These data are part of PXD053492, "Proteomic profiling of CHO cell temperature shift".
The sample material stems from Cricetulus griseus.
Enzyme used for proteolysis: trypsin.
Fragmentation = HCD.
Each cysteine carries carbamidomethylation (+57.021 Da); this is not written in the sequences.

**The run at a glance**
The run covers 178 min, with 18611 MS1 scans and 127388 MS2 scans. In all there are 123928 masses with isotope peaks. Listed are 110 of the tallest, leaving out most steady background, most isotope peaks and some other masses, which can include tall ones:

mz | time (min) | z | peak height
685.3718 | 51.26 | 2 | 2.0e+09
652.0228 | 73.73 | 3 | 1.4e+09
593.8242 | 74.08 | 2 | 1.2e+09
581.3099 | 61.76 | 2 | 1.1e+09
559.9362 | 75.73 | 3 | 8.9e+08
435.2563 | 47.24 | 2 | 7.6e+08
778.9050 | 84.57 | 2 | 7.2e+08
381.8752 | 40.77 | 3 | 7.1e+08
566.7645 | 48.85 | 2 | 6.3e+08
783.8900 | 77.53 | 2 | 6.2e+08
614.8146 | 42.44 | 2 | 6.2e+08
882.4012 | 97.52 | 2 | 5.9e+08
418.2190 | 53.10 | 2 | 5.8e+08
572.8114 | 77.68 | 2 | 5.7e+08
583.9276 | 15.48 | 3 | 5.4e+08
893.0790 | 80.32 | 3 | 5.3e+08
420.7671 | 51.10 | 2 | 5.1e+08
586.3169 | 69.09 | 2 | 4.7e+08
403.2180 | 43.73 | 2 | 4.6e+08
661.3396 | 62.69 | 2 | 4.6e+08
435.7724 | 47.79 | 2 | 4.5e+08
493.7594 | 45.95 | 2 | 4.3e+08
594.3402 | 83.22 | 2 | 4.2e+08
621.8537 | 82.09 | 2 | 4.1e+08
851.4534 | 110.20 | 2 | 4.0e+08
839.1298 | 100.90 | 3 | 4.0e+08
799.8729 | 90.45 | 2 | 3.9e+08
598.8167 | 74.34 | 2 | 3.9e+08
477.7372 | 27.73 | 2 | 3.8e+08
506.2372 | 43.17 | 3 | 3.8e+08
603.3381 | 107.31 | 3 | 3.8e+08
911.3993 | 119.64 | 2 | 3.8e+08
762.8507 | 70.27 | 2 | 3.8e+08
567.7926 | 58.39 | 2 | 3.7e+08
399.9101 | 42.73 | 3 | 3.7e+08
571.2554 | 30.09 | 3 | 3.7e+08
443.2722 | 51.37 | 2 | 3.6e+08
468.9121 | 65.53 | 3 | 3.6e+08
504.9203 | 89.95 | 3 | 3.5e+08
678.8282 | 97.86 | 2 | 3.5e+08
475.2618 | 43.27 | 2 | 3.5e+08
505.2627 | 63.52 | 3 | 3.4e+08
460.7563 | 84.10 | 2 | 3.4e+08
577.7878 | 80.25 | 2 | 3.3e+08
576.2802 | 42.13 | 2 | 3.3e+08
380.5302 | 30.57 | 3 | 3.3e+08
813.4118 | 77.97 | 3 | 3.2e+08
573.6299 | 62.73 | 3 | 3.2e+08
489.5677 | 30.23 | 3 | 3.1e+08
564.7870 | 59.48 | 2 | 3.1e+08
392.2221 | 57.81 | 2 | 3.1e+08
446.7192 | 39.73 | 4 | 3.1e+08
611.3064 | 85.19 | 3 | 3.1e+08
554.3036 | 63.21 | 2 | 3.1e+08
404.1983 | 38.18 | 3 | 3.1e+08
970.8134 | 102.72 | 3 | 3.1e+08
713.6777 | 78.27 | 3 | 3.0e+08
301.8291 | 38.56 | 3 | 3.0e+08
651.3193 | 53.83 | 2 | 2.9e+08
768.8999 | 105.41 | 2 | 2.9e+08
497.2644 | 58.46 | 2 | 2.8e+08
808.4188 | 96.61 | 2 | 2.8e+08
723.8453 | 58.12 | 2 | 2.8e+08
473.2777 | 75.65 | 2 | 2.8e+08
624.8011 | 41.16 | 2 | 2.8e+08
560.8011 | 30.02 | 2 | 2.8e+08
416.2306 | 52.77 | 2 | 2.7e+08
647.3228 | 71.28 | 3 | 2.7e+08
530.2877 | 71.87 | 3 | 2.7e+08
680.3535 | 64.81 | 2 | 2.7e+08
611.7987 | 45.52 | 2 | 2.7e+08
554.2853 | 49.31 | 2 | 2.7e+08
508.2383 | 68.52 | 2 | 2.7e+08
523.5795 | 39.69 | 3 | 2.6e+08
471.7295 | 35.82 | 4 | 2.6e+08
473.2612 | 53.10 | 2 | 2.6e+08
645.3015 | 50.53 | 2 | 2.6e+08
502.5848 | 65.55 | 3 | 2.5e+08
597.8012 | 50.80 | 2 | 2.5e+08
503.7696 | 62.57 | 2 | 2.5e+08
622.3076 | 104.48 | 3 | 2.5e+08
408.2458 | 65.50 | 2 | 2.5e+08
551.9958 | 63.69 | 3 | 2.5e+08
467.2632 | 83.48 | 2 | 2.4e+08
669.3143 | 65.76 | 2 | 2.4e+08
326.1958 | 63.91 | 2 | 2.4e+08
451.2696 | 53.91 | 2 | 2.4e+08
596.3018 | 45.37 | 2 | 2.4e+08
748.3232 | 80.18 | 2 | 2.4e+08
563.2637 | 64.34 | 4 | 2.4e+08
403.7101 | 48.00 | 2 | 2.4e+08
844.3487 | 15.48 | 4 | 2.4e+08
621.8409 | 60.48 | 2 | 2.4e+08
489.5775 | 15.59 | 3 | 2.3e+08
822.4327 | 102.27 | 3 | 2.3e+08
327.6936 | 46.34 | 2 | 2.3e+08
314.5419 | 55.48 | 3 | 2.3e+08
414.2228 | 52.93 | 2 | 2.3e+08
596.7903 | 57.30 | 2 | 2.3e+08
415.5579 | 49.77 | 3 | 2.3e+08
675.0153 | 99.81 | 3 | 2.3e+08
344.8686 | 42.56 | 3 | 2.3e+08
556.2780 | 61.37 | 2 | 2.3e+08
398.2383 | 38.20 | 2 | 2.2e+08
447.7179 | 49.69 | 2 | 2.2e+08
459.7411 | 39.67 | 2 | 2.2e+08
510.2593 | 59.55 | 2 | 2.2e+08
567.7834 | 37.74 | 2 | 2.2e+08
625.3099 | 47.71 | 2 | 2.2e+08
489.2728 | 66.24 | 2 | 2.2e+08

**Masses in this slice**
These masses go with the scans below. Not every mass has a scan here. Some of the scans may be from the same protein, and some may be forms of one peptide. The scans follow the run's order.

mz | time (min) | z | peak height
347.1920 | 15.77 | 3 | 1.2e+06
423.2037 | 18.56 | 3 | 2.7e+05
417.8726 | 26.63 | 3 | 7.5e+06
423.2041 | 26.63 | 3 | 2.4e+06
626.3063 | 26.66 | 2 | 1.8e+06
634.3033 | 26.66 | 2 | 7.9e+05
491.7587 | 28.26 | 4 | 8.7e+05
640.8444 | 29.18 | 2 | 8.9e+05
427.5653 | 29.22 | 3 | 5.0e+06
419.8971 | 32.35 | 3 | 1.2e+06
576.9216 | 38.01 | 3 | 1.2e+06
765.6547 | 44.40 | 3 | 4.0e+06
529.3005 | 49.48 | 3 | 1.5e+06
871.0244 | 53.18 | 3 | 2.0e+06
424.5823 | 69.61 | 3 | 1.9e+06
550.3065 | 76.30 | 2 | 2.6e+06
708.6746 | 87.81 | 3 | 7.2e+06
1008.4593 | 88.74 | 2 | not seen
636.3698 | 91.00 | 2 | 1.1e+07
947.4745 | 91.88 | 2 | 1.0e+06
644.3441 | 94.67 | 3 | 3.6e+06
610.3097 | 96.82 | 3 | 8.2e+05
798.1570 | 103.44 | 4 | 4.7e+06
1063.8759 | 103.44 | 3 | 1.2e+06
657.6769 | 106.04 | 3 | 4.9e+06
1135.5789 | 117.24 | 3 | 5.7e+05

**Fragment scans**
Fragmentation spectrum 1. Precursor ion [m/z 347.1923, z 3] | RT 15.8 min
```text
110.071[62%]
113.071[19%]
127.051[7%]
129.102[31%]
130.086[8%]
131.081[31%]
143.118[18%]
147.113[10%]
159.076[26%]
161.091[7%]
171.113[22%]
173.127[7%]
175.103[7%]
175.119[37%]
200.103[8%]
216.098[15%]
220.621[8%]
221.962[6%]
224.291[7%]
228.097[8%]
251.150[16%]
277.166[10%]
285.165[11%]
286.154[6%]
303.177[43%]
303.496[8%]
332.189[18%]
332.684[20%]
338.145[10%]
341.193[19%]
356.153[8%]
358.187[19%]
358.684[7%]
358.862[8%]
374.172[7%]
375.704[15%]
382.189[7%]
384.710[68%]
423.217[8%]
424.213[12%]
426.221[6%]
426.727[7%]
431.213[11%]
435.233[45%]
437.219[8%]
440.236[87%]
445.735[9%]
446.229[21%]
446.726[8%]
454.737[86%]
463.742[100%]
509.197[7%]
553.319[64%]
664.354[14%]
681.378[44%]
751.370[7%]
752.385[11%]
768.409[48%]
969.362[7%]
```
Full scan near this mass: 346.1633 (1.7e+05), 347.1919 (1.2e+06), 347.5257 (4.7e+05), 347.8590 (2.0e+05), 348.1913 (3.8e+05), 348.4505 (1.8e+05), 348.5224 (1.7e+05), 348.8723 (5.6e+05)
Candidates:
  LGTSQLHQR (high)
From: Coiled-coil domain-containing protein 93 (Ccdc93, G3H5F2)
Fragment annotation: 175.12 y1 | 303.18 y2 | 440.24 y3 | 220.62 y3++ | 553.32 y4 | 277.17 y4++ | 681.38 y5 | 341.19 y5++ | 768.41 y6 | 384.71 y6++ | 435.23 y7++ | 463.74 y8++ | 171.11 b2 | 285.17 y2-H2O | 286.15 y2-NH3 | 664.35 y5-NH3 | 375.70 y6-H2O++ | 454.74 y8-H2O++ | 143.12 a2 | 131.08 int. GT-CO | 159.08 int. GT | 216.10 int. SQ | 251.15 int. LH | 110.07 H immonium

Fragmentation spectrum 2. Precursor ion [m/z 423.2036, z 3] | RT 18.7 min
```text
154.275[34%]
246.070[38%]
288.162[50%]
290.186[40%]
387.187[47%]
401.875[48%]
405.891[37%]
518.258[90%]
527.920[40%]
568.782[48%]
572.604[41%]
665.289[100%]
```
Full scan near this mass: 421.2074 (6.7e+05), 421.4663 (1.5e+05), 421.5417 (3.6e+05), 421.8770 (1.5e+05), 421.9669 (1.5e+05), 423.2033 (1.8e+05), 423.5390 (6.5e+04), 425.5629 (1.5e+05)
Candidates:
  MKETIM(ox)NQEK (fairly high)
From: Transcription factor BTF3 (I79_016847, G3I0G1)
Fragment annotation: 518.26 y4 | 665.29 y5 | 568.78 y9++ | 387.19 y3-NH3 | 401.88 p-CH4SO+++

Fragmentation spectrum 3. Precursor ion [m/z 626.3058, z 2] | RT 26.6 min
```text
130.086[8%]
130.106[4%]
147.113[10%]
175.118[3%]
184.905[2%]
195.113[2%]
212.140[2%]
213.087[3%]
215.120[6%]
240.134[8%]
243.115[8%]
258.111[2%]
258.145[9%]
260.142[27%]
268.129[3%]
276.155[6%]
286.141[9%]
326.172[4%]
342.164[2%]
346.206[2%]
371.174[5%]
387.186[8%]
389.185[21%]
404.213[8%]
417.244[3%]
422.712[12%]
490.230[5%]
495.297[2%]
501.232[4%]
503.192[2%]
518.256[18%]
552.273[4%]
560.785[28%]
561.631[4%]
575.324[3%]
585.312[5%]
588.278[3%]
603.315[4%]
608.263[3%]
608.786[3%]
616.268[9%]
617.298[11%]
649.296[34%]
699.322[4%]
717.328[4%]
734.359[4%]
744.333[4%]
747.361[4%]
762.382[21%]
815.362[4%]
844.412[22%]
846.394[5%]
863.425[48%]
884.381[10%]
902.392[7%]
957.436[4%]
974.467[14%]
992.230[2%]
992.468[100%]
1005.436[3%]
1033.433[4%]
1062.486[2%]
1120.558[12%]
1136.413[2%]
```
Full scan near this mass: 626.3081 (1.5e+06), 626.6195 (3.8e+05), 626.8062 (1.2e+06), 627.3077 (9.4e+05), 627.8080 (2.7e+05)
Compared with scan 2, the neutral mass is about 15.99 Da lighter. The peaks in common include scan 2's y4. Shifted by that mass, divided by the ion's charge: that scan's y5 to 649.30, y9++ to 560.79.
Candidates:
  MKETIMNQEK (high)
From: Transcription factor BTF3 (I79_016847, G3I0G1)
Fragment annotation: 147.11 y1 | 276.16 y2 | 404.21 y3 | 518.26 y4 | 649.30 y5 | 762.38 y6 | 863.43 y7 | 992.47 y8 | 1120.56 y9 | 560.79 y9++ | 260.14 b2 | 389.19 b3 | 490.23 b4 | 603.32 b5 | 734.36 b6 | 130.09 y1-NH3 | 258.15 y2-H2O | 387.19 y3-NH3 | 501.23 y4-NH3 | 846.39 y7-NH3 | 974.47 y8-H2O | 552.27 y9-NH3++ | 243.12 b2-NH3 | 371.17 b3-H2O | 585.31 b5-H2O | 717.33 b6-NH3 | 575.32 a5 | 617.30 p-H2O++ | 503.19 int. MNQE

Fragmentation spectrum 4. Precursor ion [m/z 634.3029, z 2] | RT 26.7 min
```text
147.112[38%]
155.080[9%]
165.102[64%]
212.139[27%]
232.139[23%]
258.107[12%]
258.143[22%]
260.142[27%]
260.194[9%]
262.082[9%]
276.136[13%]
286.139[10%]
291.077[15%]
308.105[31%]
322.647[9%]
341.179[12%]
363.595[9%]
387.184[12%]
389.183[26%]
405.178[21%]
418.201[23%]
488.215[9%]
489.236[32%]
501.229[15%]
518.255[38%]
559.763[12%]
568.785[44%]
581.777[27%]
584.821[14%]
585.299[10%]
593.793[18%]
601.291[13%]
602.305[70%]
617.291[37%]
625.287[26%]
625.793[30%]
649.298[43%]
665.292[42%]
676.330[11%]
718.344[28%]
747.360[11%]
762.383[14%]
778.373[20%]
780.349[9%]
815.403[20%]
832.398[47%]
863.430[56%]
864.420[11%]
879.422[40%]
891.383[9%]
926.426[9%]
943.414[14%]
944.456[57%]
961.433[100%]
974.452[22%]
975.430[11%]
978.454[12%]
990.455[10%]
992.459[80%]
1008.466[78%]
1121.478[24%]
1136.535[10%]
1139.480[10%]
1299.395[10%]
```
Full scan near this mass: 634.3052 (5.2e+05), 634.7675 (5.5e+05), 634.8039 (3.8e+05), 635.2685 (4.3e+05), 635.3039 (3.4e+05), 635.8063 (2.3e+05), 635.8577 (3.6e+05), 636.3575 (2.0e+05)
The same neutral mass as scan 2, at another charge, but 8 min later. Shared peaks include that scan's y4, y5 and y9++.
Candidates:
  MKETIM(ox)NQEK (high)
From: Transcription factor BTF3 (I79_016847, G3I0G1)
Fragment annotation: 147.11 y1 | 518.26 y4 | 665.29 y5 | 778.37 y6 | 879.42 y7 | 1008.47 y8 | 568.79 y9++ | 260.14 b2 | 389.18 b3 | 992.46 b8 | 1121.48 b9 | 258.14 y2-H2O | 387.18 y3-NH3 | 501.23 y4-NH3 | 601.29 y5-CH4SO | 990.46 y8-H2O | 585.30 b5-H2O | 974.45 b8-H2O | 975.43 b8-NH3 | 488.22 b8-NH3++ | 602.31 p-CH4SO++ | 625.79 p-NH3++

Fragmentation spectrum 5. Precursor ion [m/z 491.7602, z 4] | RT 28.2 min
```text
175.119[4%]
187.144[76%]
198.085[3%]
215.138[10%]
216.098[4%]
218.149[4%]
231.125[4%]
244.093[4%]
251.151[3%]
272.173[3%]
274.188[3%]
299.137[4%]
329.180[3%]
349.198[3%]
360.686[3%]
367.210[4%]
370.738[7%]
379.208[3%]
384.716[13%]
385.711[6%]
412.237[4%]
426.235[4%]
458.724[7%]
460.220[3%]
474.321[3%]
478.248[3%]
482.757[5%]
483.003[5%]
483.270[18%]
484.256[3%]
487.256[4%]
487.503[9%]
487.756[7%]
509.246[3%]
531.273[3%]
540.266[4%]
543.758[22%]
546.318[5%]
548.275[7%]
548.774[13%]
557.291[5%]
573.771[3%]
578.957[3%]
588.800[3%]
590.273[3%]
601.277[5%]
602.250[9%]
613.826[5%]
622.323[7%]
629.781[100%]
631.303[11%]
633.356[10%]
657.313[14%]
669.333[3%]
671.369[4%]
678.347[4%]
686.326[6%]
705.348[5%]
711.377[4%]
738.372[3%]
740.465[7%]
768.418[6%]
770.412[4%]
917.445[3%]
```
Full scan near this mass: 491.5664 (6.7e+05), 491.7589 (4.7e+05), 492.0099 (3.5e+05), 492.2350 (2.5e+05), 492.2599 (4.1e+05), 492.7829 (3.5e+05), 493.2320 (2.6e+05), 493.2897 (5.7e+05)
Candidates:
  TKHLEELQTNHSSLQAK (high)
From: Coiled-coil domain-containing protein 93 (Ccdc93, G3H5F2)
Fragment annotation: 218.15 y2 | 546.32 y5 | 633.36 y6 | 770.41 y7 | 385.71 y7++ | 329.18 y9+++ | 557.29 y10++ | 613.83 y11++ | 678.35 y12++ | 578.96 y15+++ | 367.21 b3 | 738.37 b6 | 426.24 b7++ | 484.26 y9-H2O++ | 548.28 y10-H2O++ | 548.77 y10-NH3++ | 669.33 y12-H2O++ | 349.20 b3-H2O | 360.69 b6-H2O++ | 588.80 b10-H2O++ | 487.26 p-H2O++++ | 487.50 p-NH3++++ | 487.76 p-NH3++++ isotope

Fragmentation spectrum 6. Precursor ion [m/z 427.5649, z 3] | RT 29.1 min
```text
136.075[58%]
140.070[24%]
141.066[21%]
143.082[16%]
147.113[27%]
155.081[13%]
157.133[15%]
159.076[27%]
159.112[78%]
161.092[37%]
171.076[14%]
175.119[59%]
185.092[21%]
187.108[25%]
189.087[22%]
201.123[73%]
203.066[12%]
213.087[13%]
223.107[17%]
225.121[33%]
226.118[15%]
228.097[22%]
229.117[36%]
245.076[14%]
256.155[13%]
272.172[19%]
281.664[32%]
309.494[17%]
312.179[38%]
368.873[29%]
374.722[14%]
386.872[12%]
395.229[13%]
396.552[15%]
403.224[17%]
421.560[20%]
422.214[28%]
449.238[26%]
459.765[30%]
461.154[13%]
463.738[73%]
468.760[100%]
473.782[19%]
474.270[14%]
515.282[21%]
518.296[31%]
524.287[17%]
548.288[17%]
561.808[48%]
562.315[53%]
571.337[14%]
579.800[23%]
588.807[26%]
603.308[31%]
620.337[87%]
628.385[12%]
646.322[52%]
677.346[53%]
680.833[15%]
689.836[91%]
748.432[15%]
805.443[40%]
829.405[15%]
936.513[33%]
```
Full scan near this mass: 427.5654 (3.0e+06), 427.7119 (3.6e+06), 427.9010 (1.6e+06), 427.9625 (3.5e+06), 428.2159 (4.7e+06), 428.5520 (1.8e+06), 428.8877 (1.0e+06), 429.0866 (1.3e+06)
Candidates:
  GTSVSTKPQFTK (high)
From: Replication factor C subunit 4 (H671_4g13170, A0A061I5N6)
Fragment annotation: 147.11 y1 | 395.23 y3 | 620.34 y5 | 748.43 y6 | 374.72 y6++ | 936.51 y8 | 468.76 y8++ | 518.30 y9++ | 561.81 y10++ | 159.08 b2 | 603.31 y5-NH3 | 141.07 b2-H2O | 228.10 b3-H2O | 421.56 p-H2O+++ | 562.32 y10++ isotope

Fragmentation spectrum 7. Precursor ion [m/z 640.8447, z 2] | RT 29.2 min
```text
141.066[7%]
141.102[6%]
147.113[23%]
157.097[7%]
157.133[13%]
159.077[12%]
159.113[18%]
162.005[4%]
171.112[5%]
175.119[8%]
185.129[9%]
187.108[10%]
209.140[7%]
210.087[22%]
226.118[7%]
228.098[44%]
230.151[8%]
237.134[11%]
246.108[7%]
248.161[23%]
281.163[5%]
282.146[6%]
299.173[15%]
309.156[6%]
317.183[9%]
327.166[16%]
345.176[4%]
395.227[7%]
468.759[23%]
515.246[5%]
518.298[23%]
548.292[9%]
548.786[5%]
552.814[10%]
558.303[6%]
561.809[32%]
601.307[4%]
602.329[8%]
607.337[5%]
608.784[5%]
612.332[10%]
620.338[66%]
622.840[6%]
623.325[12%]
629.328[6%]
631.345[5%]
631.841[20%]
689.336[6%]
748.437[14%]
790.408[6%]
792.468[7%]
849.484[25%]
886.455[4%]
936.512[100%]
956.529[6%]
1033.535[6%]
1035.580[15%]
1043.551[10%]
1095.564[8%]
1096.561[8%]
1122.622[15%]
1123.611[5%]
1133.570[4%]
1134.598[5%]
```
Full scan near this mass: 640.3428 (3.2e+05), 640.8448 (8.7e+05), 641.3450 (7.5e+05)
The same neutral mass as scan 6, at another charge and at about the same time. Recurring here: scan 6's y1, y3, y5, y6, y8, y8++, y9++ and y10++.
Candidates:
  GTSVSTKPQFTK (high)
From: Replication factor C subunit 4 (H671_4g13170, A0A061I5N6)
Fragment annotation: 147.11 y1 | 248.16 y2 | 395.23 y3 | 620.34 y5 | 748.44 y6 | 849.48 y7 | 936.51 y8 | 468.76 y8++ | 1035.58 y9 | 518.30 y9++ | 1122.62 y10 | 561.81 y10++ | 612.33 y11++ | 159.08 b2 | 246.11 b3 | 345.18 b4 | 886.46 b9 | 1033.54 b10 | 230.15 y2-H2O | 602.33 y5-H2O | 552.81 y10-H2O++ | 141.07 b2-H2O | 228.10 b3-H2O | 327.17 b4-H2O | 515.25 b6-H2O | 317.18 a4 | 631.84 p-H2O++ | 159.11 int. SV-CO | 187.11 int. SV | 226.12 int. PQ

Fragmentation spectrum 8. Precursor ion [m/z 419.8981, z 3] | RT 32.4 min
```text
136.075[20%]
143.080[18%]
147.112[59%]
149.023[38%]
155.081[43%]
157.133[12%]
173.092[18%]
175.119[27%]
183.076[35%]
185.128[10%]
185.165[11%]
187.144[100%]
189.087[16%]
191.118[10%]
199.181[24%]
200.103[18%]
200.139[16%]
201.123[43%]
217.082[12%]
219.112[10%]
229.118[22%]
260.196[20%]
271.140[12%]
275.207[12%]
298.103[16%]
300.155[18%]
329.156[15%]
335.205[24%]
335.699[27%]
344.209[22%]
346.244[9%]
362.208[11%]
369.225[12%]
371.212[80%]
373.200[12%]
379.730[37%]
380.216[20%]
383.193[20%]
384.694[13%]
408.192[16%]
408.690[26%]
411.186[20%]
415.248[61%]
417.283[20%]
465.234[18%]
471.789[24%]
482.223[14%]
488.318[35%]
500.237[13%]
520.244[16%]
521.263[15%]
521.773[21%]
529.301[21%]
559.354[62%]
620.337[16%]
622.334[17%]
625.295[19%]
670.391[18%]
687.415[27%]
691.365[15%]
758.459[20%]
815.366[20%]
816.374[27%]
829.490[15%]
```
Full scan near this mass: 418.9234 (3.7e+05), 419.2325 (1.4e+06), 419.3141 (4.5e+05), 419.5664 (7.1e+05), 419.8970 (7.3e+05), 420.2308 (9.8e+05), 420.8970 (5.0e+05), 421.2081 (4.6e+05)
Candidates:
  EADLAAQAAAAKK (high)
From: Large ribosomal subunit protein uL11m (Mrpl11, G3I2H2)
Fragment annotation: 147.11 y1 | 275.21 y2 | 346.24 y3 | 417.28 y4 | 488.32 y5 | 559.35 y6 | 687.42 y7 | 344.21 y7++ | 758.46 y8 | 379.73 y8++ | 829.49 y9 | 415.25 y9++ | 471.79 y10++ | 529.30 y11++ | 500.24 b5 | 670.39 y7-NH3 | 335.70 y7-NH3++ | 371.21 y8-NH3++ | 183.08 b2-H2O | 298.10 b3-H2O | 411.19 b4-H2O | 482.22 b5-H2O | 173.09 a2 | 143.08 int. AA | 157.13 int. LA-CO | 185.13 int. LA | 200.10 int. AQ | 200.14 int. AK | 201.12 int. DL-CO | 229.12 int. DL | 271.14 int. AAQ | 300.16 int. ADL

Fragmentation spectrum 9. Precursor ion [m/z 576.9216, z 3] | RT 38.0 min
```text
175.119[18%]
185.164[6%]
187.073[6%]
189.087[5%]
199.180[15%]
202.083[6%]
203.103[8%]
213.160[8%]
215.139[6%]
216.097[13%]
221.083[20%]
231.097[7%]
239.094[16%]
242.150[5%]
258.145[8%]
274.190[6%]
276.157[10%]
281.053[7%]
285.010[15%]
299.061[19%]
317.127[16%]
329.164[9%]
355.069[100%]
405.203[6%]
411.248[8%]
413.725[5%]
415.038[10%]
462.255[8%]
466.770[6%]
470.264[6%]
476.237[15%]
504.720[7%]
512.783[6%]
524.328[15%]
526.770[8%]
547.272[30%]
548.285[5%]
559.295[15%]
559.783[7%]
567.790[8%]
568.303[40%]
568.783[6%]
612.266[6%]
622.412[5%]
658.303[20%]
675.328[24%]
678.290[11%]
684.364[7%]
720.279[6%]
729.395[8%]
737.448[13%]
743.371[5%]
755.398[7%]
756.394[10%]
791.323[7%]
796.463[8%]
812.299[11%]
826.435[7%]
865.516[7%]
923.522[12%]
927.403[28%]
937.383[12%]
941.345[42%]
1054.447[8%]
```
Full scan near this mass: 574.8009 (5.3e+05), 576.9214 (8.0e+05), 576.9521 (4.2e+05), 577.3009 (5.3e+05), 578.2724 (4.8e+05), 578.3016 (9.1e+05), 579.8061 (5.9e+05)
Candidates:
  TEAHEEDELQAAEEK (high)
From: Coiled-coil domain-containing protein 93 (Ccdc93, G3H5F2)
Fragment annotation: 276.16 y2 | 405.20 y3 | 203.10 y3++ | 476.24 y4 | 547.27 y5 | 675.33 y6 | 231.10 b2 | 812.30 b7 | 941.35 b8 | 1054.45 b9 | 258.15 y2-H2O | 658.30 y6-NH3 | 329.16 y6-H2O++

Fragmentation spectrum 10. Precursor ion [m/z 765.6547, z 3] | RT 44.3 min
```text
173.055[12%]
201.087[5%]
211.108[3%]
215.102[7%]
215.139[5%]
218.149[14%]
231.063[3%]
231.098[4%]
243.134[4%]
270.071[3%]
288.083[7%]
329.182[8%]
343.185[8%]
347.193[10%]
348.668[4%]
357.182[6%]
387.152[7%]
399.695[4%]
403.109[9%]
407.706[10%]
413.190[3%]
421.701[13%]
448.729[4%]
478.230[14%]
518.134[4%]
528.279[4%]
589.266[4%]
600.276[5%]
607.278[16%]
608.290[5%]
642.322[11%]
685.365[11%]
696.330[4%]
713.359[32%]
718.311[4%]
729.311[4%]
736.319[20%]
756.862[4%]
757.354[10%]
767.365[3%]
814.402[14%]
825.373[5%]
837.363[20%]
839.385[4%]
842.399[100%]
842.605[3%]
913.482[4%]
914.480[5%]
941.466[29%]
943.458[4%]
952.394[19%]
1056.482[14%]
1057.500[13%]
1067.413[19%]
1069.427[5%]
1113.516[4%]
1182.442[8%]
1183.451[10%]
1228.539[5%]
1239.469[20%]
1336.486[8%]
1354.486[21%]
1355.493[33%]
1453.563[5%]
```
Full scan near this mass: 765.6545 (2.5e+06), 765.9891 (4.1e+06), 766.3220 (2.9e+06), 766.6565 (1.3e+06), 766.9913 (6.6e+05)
Candidates:
  LERENAEVDGDDDTEEMEAK (high)
From: Eukaryotic translation initiation factor 2 subunit 1 (Eif2s1, G3H1M4)
Fragment annotation: 218.15 y2 | 347.19 y3 | 478.23 y4 | 607.28 y5 | 736.32 y6 | 837.36 y7 | 952.39 y8 | 1067.41 y9 | 1182.44 y10 | 1239.47 y11 | 1354.49 y12 | 1453.56 y13 | 243.13 b2 | 528.28 b4 | 642.32 b5 | 713.36 b6 | 357.18 b6++ | 842.40 b7 | 421.70 b7++ | 941.47 b8 | 1056.48 b9 | 1113.52 b10 | 1228.54 b11 | 329.18 y3-H2O | 589.27 y5-H2O | 718.31 y6-H2O | 1336.49 y12-H2O | 696.33 b6-NH3 | 348.67 b6-NH3++ | 825.37 b7-NH3 | 413.19 b7-NH3++ | 215.14 a2 | 685.37 a6 | 814.40 a7 | 173.06 int. DG | 201.09 int. AE | 215.10 int. VD | 231.06 int. DD | 231.10 int. TE | 288.08 int. DGD | 387.15 int. VDGD | 403.11 int. DGDD | 1183.45 y10 isotope | 1355.49 y12 isotope

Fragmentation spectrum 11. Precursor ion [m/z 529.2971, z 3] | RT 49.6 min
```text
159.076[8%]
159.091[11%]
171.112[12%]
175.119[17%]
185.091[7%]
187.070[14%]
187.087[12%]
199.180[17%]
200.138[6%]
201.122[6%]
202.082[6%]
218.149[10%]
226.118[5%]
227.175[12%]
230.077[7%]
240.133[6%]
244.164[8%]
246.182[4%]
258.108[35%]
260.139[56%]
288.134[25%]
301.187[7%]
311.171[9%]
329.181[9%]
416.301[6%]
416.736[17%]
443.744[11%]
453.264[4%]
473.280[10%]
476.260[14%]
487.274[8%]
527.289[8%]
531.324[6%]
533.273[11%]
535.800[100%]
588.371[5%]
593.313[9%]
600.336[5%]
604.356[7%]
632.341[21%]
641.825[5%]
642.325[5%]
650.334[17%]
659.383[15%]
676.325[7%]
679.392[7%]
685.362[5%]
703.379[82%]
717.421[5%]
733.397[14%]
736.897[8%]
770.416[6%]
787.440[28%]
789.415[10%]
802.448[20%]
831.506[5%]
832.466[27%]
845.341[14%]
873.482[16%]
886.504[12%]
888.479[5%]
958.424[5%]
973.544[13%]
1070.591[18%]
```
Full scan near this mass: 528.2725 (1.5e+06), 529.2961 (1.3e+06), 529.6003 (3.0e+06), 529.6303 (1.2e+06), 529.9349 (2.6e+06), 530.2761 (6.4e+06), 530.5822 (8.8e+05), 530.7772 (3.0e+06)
Candidates:
  LDKEQAALEKLEAK (fairly high)
From: Coiled-coil domain-containing protein 93 (Ccdc93, G3H5F2)
Fragment annotation: 218.15 y2 | 588.37 y5 | 717.42 y6 | 679.39 y12++ | 453.26 y12+++ | 736.90 y13++ | 685.36 b6 | 200.14 y2-H2O | 329.18 y3-H2O | 201.12 a2
Probable second peptide in the scan: IIVEKPFGR, charge 2, m/z 529.82; its peaks: 175.12 y1 | 227.18 b2 | 476.26 y4 | 604.36 y5 | 733.40 y6 | 832.47 y7

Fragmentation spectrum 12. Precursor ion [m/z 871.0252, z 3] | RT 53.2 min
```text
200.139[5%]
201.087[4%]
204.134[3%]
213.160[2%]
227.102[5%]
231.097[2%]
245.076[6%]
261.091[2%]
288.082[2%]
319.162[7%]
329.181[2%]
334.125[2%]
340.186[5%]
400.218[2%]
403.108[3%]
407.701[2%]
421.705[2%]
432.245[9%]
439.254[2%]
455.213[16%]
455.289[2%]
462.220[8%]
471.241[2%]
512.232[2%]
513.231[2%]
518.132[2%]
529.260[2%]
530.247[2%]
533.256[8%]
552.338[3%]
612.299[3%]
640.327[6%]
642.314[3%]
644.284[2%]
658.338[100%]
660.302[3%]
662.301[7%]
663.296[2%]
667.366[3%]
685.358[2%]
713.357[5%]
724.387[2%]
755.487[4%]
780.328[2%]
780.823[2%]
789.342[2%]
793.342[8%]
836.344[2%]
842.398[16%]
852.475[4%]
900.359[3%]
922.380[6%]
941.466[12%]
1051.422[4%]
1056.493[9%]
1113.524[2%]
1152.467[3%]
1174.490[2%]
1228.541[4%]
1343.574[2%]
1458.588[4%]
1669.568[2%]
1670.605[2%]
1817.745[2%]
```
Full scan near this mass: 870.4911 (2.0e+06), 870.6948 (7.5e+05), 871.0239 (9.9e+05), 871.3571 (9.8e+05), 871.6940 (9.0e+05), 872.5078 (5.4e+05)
Candidates:
  LERENAEVDGDDDTEEMEAKAED as its M+1 isotope (high)
From: Eukaryotic translation initiation factor 2 subunit 1 (Eif2s1, G3H1M4)
Fragment annotation: 334.13 y3 | 462.22 y4 | 533.26 y5 | 662.30 y6 | 793.34 y7 | 922.38 y8 | 1051.42 y9 | 1152.47 y10 | 642.31 b5 | 713.36 b6 | 842.40 b7 | 421.71 b7++ | 941.47 b8 | 471.24 b8++ | 1056.49 b9 | 1113.52 b10 | 1228.54 b11 | 1343.57 b12 | 1458.59 b13 | 780.33 b14++ | 1817.75 b16 | 1174.49 b21++ | 245.08 y2-H2O | 644.28 y6-H2O | 836.34 b15-NH3++ | 900.36 b16-H2O++ | 685.36 a6 | 288.08 int. DGD | 329.18 int. EAK | 400.22 int. EAKA | 403.11 int. DGDD | 780.82 b14++ isotope

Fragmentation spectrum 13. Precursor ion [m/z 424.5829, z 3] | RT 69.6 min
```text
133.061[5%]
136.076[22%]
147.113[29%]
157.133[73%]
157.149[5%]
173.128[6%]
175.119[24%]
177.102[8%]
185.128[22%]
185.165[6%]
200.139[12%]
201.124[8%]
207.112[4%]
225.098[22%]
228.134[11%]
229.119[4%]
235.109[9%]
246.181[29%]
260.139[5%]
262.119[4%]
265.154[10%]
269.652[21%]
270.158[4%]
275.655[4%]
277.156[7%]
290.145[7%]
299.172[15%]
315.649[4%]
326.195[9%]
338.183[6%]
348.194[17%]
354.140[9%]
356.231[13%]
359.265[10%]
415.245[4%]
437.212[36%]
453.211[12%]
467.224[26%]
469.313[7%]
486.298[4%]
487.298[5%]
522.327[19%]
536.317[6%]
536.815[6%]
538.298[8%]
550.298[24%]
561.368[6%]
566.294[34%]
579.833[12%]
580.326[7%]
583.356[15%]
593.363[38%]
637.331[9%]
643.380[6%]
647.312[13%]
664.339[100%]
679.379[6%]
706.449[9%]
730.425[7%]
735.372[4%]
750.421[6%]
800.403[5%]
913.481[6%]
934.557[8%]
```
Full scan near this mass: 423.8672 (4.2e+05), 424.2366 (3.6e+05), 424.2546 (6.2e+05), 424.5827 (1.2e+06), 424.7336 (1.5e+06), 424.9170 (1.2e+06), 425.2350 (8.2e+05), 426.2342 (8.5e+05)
Candidates:
  ISHEVIAYLVK (high)
From: Replication factor C subunit 4 (H671_4g13170, A0A061I5N6)
Fragment annotation: 147.11 y1 | 246.18 y2 | 359.27 y3 | 522.33 y4 | 593.36 y5 | 706.45 y6 | 934.56 y8 | 536.32 y9++ | 579.83 y10++ | 201.12 b2 | 338.18 b3 | 467.22 b4 | 566.29 b5 | 679.38 b6 | 750.42 b7 | 913.48 b8 | 173.13 a2 | 538.30 a5 | 348.19 int. IAY | 354.14 int. SHE | 453.21 int. SHEV | 136.08 Y immonium | 536.82 y9++ isotope

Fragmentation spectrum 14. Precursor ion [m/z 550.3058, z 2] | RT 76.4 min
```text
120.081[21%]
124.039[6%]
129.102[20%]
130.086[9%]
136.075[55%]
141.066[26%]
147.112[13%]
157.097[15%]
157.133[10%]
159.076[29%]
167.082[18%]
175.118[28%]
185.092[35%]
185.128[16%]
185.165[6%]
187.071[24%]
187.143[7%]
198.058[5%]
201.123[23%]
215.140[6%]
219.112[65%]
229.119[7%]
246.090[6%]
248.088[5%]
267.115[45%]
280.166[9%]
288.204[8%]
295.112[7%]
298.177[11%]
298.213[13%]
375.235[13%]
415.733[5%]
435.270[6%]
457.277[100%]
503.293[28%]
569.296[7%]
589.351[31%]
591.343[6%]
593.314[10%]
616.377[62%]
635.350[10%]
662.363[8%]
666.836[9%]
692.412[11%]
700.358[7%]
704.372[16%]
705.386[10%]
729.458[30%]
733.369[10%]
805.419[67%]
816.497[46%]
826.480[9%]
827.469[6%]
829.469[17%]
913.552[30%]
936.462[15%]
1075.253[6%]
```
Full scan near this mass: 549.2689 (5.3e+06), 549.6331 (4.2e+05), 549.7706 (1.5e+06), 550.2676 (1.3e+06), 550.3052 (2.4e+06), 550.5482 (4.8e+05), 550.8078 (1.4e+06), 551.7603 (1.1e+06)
Candidates:
  ADPSILQSLR (high)
From: Coiled-coil domain-containing protein 93 (Ccdc93, G3H5F2)
Fragment annotation: 175.12 y1 | 288.20 y2 | 375.24 y3 | 503.29 y4 | 616.38 y5 | 729.46 y6 | 816.50 y7 | 913.55 y8 | 457.28 y8++ | 187.07 b2 | 159.08 a2 | 280.17 int. PSI-H2O | 298.18 int. PSI

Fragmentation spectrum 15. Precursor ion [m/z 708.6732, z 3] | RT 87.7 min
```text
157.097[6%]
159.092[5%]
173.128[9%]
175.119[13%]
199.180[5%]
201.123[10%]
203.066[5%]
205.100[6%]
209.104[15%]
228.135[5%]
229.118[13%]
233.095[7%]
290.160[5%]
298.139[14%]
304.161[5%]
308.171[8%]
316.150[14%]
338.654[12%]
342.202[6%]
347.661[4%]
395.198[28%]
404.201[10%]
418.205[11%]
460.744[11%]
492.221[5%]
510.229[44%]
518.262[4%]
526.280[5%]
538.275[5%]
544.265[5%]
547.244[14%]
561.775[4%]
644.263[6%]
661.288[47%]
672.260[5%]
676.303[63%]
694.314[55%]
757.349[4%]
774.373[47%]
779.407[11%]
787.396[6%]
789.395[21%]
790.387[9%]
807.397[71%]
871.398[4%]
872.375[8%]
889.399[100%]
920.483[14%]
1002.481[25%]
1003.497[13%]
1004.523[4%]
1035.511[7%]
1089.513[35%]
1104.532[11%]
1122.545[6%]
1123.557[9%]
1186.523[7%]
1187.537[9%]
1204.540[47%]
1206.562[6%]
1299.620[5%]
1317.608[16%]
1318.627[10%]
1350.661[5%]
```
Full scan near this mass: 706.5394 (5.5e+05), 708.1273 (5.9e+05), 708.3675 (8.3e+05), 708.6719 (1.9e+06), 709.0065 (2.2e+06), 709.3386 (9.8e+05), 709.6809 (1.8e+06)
Candidates:
  HAVSDPSILDSLDLNENER (high)
From: Eukaryotic translation initiation factor 2 subunit 1 (Eif2s1, G3H1M4)
Fragment annotation: 175.12 y1 | 304.16 y2 | 418.21 y3 | 547.24 y4 | 661.29 y5 | 774.37 y6 | 889.40 y7 | 1002.48 y8 | 1089.51 y9 | 1204.54 y10 | 209.10 b2 | 308.17 b3 | 395.20 b4 | 510.23 b5 | 694.31 b7 | 347.66 b7++ | 807.40 b8 | 404.20 b8++ | 920.48 b9 | 460.74 b9++ | 1035.51 b10 | 518.26 b10++ | 1122.55 b11 | 561.78 b11++ | 1350.66 b13 | 789.40 b15++ | 644.26 y5-NH3 | 757.35 y6-NH3 | 871.40 y7-H2O | 872.38 y7-NH3 | 1186.52 y10-H2O | 1299.62 y11-H2O | 290.16 b3-H2O | 492.22 b5-H2O | 676.30 b7-H2O | 338.65 b7-H2O++ | 1104.53 b11-H2O | 779.41 a8 | 173.13 int. SI-CO | 201.12 int. SI | 203.07 int. SD | 228.14 int. LN | 229.12 int. LD | 298.14 int. LDS-H2O | 316.15 int. LDS | 342.20 int. ILD | 1187.54 y10-H2O isotope

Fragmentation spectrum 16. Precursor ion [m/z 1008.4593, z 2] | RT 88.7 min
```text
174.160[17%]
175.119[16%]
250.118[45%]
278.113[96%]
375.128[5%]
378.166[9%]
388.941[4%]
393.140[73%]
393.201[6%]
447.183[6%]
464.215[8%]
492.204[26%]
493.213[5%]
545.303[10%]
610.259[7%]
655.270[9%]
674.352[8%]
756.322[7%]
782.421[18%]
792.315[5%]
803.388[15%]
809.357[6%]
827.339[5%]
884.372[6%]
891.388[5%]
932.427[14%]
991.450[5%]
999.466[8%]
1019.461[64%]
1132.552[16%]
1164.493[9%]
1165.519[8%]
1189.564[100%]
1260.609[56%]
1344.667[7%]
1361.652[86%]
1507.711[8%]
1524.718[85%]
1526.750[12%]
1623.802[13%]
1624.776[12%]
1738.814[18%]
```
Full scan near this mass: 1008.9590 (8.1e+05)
Candidates:
  NYDVYTAGLSEEEQLER (high)
From: Rhomboid-related protein 4 (LOC100756292, A0A9J7GQ65)
Fragment annotation: 175.12 y1 | 545.30 y4 | 674.35 y5 | 803.39 y6 | 932.43 y7 | 1019.46 y8 | 1132.55 y9 | 1189.56 y10 | 1260.61 y11 | 1361.65 y12 | 1524.72 y13 | 1623.80 y14 | 1738.81 y15 | 278.11 b2 | 393.14 b3 | 492.20 b4 | 655.27 b5 | 756.32 b6 | 884.37 b8 | 1507.71 y13-NH3 | 375.13 b3-H2O | 809.36 b7-H2O | 250.12 a2 | 464.22 a4 | 999.47 p-H2O++ | 378.17 int. YDV

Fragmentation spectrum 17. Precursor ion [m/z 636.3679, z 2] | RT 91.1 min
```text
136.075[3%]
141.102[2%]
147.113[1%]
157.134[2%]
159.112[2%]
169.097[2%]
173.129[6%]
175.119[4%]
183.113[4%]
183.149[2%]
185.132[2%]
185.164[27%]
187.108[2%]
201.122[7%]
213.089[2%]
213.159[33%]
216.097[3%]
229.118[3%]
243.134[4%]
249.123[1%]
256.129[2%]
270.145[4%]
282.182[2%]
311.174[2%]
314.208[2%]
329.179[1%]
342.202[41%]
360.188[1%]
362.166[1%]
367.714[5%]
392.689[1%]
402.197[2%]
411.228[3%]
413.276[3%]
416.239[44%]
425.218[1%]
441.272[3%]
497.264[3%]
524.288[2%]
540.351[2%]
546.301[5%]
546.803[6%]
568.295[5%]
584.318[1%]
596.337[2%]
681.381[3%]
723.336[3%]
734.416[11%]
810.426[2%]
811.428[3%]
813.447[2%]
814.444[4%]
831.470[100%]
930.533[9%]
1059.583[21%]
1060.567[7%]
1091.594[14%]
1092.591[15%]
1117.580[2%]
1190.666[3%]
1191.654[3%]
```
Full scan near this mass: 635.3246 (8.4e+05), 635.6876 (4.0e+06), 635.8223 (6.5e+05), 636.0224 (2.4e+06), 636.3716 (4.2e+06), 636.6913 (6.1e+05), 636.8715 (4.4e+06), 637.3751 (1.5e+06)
Candidates:
  VLEVPPIVYSR (high)
From: Cytosolic acyl coenzyme A thioester hydrolase (Acot7, A0A8C2LKR1)
Fragment annotation: 175.12 y1 | 425.22 y3 | 524.29 y4 | 734.42 y6 | 367.71 y6++ | 831.47 y7 | 416.24 y7++ | 930.53 y8 | 1059.58 y9 | 213.16 b2 | 342.20 b3 | 441.27 b4 | 814.44 y7-NH3 | 185.16 a2 | 314.21 a3 | 413.28 a4 | 229.12 int. EV | 243.13 int. LE | 136.08 Y immonium
Probable second peptide in the scan: ISSVQSIVPALEIANAHR, charge 3, m/z 635.69; its peaks: 201.12 b2 | 568.30 y5 | 681.38 y6 | 810.43 y7 | 1091.59 y10 | 1190.67 y11

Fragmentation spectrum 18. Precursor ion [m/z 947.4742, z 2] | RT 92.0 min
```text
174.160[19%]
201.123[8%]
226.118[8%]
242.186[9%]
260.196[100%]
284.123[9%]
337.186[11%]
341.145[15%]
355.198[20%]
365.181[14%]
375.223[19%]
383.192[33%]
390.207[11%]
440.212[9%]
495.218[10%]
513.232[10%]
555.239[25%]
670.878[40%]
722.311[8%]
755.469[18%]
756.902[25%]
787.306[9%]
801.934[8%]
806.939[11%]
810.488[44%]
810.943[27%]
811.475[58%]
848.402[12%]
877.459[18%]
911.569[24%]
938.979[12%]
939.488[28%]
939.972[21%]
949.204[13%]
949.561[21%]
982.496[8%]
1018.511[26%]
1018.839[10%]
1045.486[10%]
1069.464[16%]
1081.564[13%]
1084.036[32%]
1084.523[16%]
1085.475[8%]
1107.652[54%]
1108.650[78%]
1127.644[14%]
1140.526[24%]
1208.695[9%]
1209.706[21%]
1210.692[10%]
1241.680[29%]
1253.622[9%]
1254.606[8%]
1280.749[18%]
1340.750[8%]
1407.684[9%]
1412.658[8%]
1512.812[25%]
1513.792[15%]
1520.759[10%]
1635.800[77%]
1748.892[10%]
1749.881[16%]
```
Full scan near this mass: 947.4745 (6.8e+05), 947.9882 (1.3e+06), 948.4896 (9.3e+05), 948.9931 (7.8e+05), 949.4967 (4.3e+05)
Candidates:
  GGCPGGEATPSLPPLLGGTR (low)
From: Transcription factor BTF3 (I79_016847, G3I0G1), if the peptide is right
Fragment annotation: 390.21 y4 | 810.49 y8 | 1107.65 y11 | 1208.70 y12 | 787.31 b9 | 801.93 y17-NH3++ | 938.98 p-NH3++

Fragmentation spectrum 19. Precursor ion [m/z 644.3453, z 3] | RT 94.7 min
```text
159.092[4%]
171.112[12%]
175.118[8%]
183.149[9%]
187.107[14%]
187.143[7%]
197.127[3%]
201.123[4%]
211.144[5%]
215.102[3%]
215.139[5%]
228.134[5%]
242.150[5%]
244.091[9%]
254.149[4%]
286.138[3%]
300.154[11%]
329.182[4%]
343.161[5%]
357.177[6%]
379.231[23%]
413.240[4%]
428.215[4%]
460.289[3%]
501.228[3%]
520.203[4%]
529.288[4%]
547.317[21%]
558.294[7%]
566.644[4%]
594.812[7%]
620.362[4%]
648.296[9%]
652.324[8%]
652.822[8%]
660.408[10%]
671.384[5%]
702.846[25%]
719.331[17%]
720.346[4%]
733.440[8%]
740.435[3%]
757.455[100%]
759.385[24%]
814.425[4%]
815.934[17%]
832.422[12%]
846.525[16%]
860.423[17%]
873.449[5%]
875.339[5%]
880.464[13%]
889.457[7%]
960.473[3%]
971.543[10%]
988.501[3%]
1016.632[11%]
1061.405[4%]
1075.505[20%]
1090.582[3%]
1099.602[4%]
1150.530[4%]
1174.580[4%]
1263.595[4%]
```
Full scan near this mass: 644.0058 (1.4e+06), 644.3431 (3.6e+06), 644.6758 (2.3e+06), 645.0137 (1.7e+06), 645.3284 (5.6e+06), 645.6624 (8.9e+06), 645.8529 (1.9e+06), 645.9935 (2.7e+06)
Candidates:
  AKDDAFALQDVPLSSVVR (high)
From: Large ribosomal subunit protein uL11m (Mrpl11, G3I2H2)
Fragment annotation: 175.12 y1 | 460.29 y4 | 547.32 y5 | 660.41 y6 | 757.46 y7 | 379.23 y7++ | 971.54 y9 | 1099.60 y10 | 501.23 b5 | 648.30 b6 | 719.33 b7 | 832.42 b8 | 960.47 b9 | 1075.51 b10 | 1174.58 b11 | 740.44 y7-NH3 | 183.15 int. PL-CO | 187.11 int. SV | 197.13 int. VP | 201.12 int. LS | 211.14 int. PL | 215.10 int. DV | 242.15 int. LQ | 244.09 int. QD | 343.16 int. QDV | 357.18 int. LQD | 428.22 int. ALQD
Probable second peptide in the scan: ATVGILITTIASK, charge 2, m/z 644.40; its peaks: 329.18 b4 | 620.36 y6 | 733.44 y7 | 846.53 y8 | 1016.63 y10

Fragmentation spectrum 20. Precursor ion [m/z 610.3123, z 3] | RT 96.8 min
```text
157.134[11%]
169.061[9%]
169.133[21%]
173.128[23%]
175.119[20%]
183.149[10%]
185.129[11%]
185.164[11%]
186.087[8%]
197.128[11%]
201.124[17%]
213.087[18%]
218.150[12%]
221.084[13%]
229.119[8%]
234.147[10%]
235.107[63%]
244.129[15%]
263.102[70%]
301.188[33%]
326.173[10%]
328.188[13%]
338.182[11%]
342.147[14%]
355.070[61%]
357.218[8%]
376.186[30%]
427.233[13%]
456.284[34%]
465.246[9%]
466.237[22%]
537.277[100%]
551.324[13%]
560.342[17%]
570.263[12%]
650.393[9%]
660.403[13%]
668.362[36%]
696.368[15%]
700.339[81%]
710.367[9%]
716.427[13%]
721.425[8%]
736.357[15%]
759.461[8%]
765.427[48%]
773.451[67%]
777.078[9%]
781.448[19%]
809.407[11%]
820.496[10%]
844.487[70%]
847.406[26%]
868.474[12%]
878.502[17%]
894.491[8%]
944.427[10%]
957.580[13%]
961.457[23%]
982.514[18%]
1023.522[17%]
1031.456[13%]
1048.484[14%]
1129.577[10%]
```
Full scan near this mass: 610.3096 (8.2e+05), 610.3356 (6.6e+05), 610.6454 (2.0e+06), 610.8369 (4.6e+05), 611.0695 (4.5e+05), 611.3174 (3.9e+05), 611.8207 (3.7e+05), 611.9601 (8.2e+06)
Candidates:
  KDLVPDLSNFYAQYR (high)
From: Succinate dehydrogenase [ubiquinone] iron-sulfur subunit, mitochondrial (Sdhb, A0A3L7I8S0)
Fragment annotation: 175.12 y1 | 338.18 y2 | 466.24 y3 | 537.28 y4 | 700.34 y5 | 847.41 y6 | 961.46 y7 | 1048.48 y8 | 244.13 b2 | 357.22 b3 | 456.28 b4 | 668.36 b6 | 781.45 b7 | 868.47 b8 | 982.51 b9 | 1129.58 b10 | 944.43 y7-NH3 | 1031.46 y8-NH3 | 326.17 b6-NH3++ | 328.19 int. DLV

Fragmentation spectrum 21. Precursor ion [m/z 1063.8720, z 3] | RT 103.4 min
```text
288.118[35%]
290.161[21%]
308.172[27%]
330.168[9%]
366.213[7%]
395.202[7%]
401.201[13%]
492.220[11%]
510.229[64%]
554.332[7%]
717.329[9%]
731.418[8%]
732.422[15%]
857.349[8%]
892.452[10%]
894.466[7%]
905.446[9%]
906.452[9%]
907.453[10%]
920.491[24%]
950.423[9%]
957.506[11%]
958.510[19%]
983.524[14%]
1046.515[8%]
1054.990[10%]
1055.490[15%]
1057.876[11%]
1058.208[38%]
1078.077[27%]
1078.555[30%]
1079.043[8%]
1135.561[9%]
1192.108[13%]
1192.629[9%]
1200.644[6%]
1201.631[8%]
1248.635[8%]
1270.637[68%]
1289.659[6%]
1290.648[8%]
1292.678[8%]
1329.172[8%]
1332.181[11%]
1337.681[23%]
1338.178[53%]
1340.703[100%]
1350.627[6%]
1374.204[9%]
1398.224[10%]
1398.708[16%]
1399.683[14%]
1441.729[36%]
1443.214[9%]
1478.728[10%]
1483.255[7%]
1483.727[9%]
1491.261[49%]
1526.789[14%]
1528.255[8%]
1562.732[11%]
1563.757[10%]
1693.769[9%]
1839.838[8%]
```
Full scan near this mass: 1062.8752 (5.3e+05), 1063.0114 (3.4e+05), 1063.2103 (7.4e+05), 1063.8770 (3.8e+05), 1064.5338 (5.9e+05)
Against scan 15, this peptide measures about 1065.60 Da heavier. Recurring here: that scan's b3, b4, b5 and b9.
Candidates:
  HAVSDPSILDSLDLNENEREVLINNINR (fairly high)
From: Eukaryotic translation initiation factor 2 subunit 1 (Eif2s1, G3H1M4)
Fragment annotation: 1078.08 y18++ | 1135.56 y19++ | 1192.11 y20++ | 1248.64 y21++ | 1340.70 y23++ | 1398.22 y24++ | 1441.73 y25++ | 1491.26 y26++ | 1526.79 y27++ | 308.17 b3 | 395.20 b4 | 510.23 b5 | 920.49 b9 | 1350.63 b13 | 1337.68 b24++ | 1332.18 y23-NH3++ | 290.16 b3-H2O | 492.22 b5-H2O | 1329.17 b24-NH3++ | 1057.88 p-H2O+++ | 1058.21 p-NH3+++ | 1338.18 b24++ isotope

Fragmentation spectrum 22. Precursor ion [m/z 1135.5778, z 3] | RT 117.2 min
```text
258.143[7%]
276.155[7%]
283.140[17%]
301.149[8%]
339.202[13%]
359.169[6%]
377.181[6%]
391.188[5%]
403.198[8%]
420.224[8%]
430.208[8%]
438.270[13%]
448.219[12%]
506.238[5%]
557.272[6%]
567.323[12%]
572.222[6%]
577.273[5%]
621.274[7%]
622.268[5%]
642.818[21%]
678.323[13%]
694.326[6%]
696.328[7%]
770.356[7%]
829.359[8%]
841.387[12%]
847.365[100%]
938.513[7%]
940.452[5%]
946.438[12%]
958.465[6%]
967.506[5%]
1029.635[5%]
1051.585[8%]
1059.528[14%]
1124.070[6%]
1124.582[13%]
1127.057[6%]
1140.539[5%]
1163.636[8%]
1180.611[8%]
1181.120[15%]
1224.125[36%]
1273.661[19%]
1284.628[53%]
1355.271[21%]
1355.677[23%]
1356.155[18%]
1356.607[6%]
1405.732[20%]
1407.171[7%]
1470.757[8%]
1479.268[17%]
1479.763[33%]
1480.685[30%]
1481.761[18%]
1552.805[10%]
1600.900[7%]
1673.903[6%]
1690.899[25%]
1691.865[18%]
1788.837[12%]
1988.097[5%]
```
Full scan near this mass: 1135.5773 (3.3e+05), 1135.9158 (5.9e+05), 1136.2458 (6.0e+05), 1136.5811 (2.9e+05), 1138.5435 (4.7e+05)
Candidates:
  AASAFFTYVSLNQEGKPLPVPQLVPETEDEK (high)
From: Cytosolic acyl coenzyme A thioester hydrolase (Acot7, A0A8C2LKR1)
Fragment annotation: 276.16 y2 | 391.19 y3 | 621.27 y5 | 847.37 y7 | 946.44 y8 | 1059.53 y9 | 1284.63 y11 | 642.82 y11++ | 1690.90 y15 | 938.51 y17++ | 1124.07 y20++ | 1180.61 y21++ | 1224.13 y22++ | 1273.66 y23++ | 1405.73 y25++ | 1479.27 y26++ | 1552.81 y27++ | 301.15 b4 | 448.22 b5 | 696.33 b7 | 958.47 b9 | 258.14 y2-H2O | 829.36 y7-H2O | 1470.76 y26-NH3++ | 283.14 b4-H2O | 430.21 b5-H2O | 577.27 b6-H2O | 678.32 b7-H2O | 841.39 b8-H2O | 940.45 b9-H2O | 420.22 a5 | 339.20 int. PQL | 377.18 int. ASAF | 438.27 int. VPQL | 572.22 int. PETED | 1181.12 y21++ isotope | 1479.76 y26++ isotope

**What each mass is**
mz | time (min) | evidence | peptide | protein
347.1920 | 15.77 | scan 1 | LGTSQLHQR | Ccdc93
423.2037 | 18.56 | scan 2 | MKETIM(ox)NQEK | Transcription factor BTF3 (G3I0G1)
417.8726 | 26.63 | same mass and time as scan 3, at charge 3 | MKETIMNQEK | Transcription factor BTF3 (G3I0G1)
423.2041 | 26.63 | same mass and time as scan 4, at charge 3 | MKETIM(ox)NQEK | Transcription factor BTF3 (G3I0G1)
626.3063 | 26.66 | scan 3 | MKETIMNQEK | Transcription factor BTF3 (G3I0G1)
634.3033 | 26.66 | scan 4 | MKETIM(ox)NQEK | Transcription factor BTF3 (G3I0G1)
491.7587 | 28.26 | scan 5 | TKHLEELQTNHSSLQAK | Ccdc93
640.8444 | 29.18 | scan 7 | GTSVSTKPQFTK | Replication factor C subunit 4 (A0A061I5N6)
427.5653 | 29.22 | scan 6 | GTSVSTKPQFTK | Replication factor C subunit 4 (A0A061I5N6)
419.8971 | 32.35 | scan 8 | EADLAAQAAAAKK | Mrpl11
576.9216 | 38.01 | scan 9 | TEAHEEDELQAAEEK | Ccdc93
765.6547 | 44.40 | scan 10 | LERENAEVDGDDDTEEMEAK | Eif2s1
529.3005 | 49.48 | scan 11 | LDKEQAALEKLEAK | Ccdc93
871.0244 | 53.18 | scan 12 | LERENAEVDGDDDTEEMEAKAED as its M+1 isotope | Eif2s1
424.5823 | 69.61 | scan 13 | ISHEVIAYLVK | Replication factor C subunit 4 (A0A061I5N6)
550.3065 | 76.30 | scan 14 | ADPSILQSLR | Ccdc93
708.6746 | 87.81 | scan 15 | HAVSDPSILDSLDLNENER | Eif2s1
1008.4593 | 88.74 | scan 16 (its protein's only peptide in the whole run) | NYDVYTAGLSEEEQLER | Rhomboid-related protein 4 (A0A9J7GQ65) (rests on one peptide)
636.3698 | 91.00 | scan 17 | VLEVPPIVYSR | Acot7
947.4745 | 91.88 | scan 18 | GGCPGGEATPSLPPLLGGTR (uncertain) | Transcription factor BTF3 (G3I0G1), if the peptide is right
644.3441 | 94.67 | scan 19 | AKDDAFALQDVPLSSVVR | Mrpl11
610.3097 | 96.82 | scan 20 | KDLVPDLSNFYAQYR | Sdhb
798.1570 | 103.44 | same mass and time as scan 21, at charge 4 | HAVSDPSILDSLDLNENEREVLINNINR | Eif2s1
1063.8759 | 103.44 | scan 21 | HAVSDPSILDSLDLNENEREVLINNINR | Eif2s1
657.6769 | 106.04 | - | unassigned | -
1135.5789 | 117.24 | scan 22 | AASAFFTYVSLNQEGKPLPVPQLVPETEDEK | Acot7

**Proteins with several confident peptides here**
- Scans 1, 5, 9, 11 and 14: 5 peptides of Coiled-coil domain-containing protein 93 (Ccdc93, G3H5F2). These scans cover residues 237-251, 309-317, 330-346 and 364-387 of its 627 residues.
- Scans 6, 7 and 13: 2 peptides of Replication factor C subunit 4 (H671_4g13170, A0A061I5N6). These scans cover residues 63-74 and 276-286 of its 418 residues.
- Scans 8 and 19: 2 peptides of Large ribosomal subunit protein uL11m (Mrpl11, G3I2H2). These scans cover residues 125-142 and 180-192 of its 192 residues.
- Scans 10, 12, 15 and 21: 4 peptides of Eukaryotic translation initiation factor 2 subunit 1 (Eif2s1, G3H1M4). These scans cover residues 155-182 and 293-315 of its 315 residues.
- Scans 17 and 22: 2 peptides of Cytosolic acyl coenzyme A thioester hydrolase (Acot7, A0A8C2LKR1). These scans cover residues 173-183 and 325-355 of its 380 residues.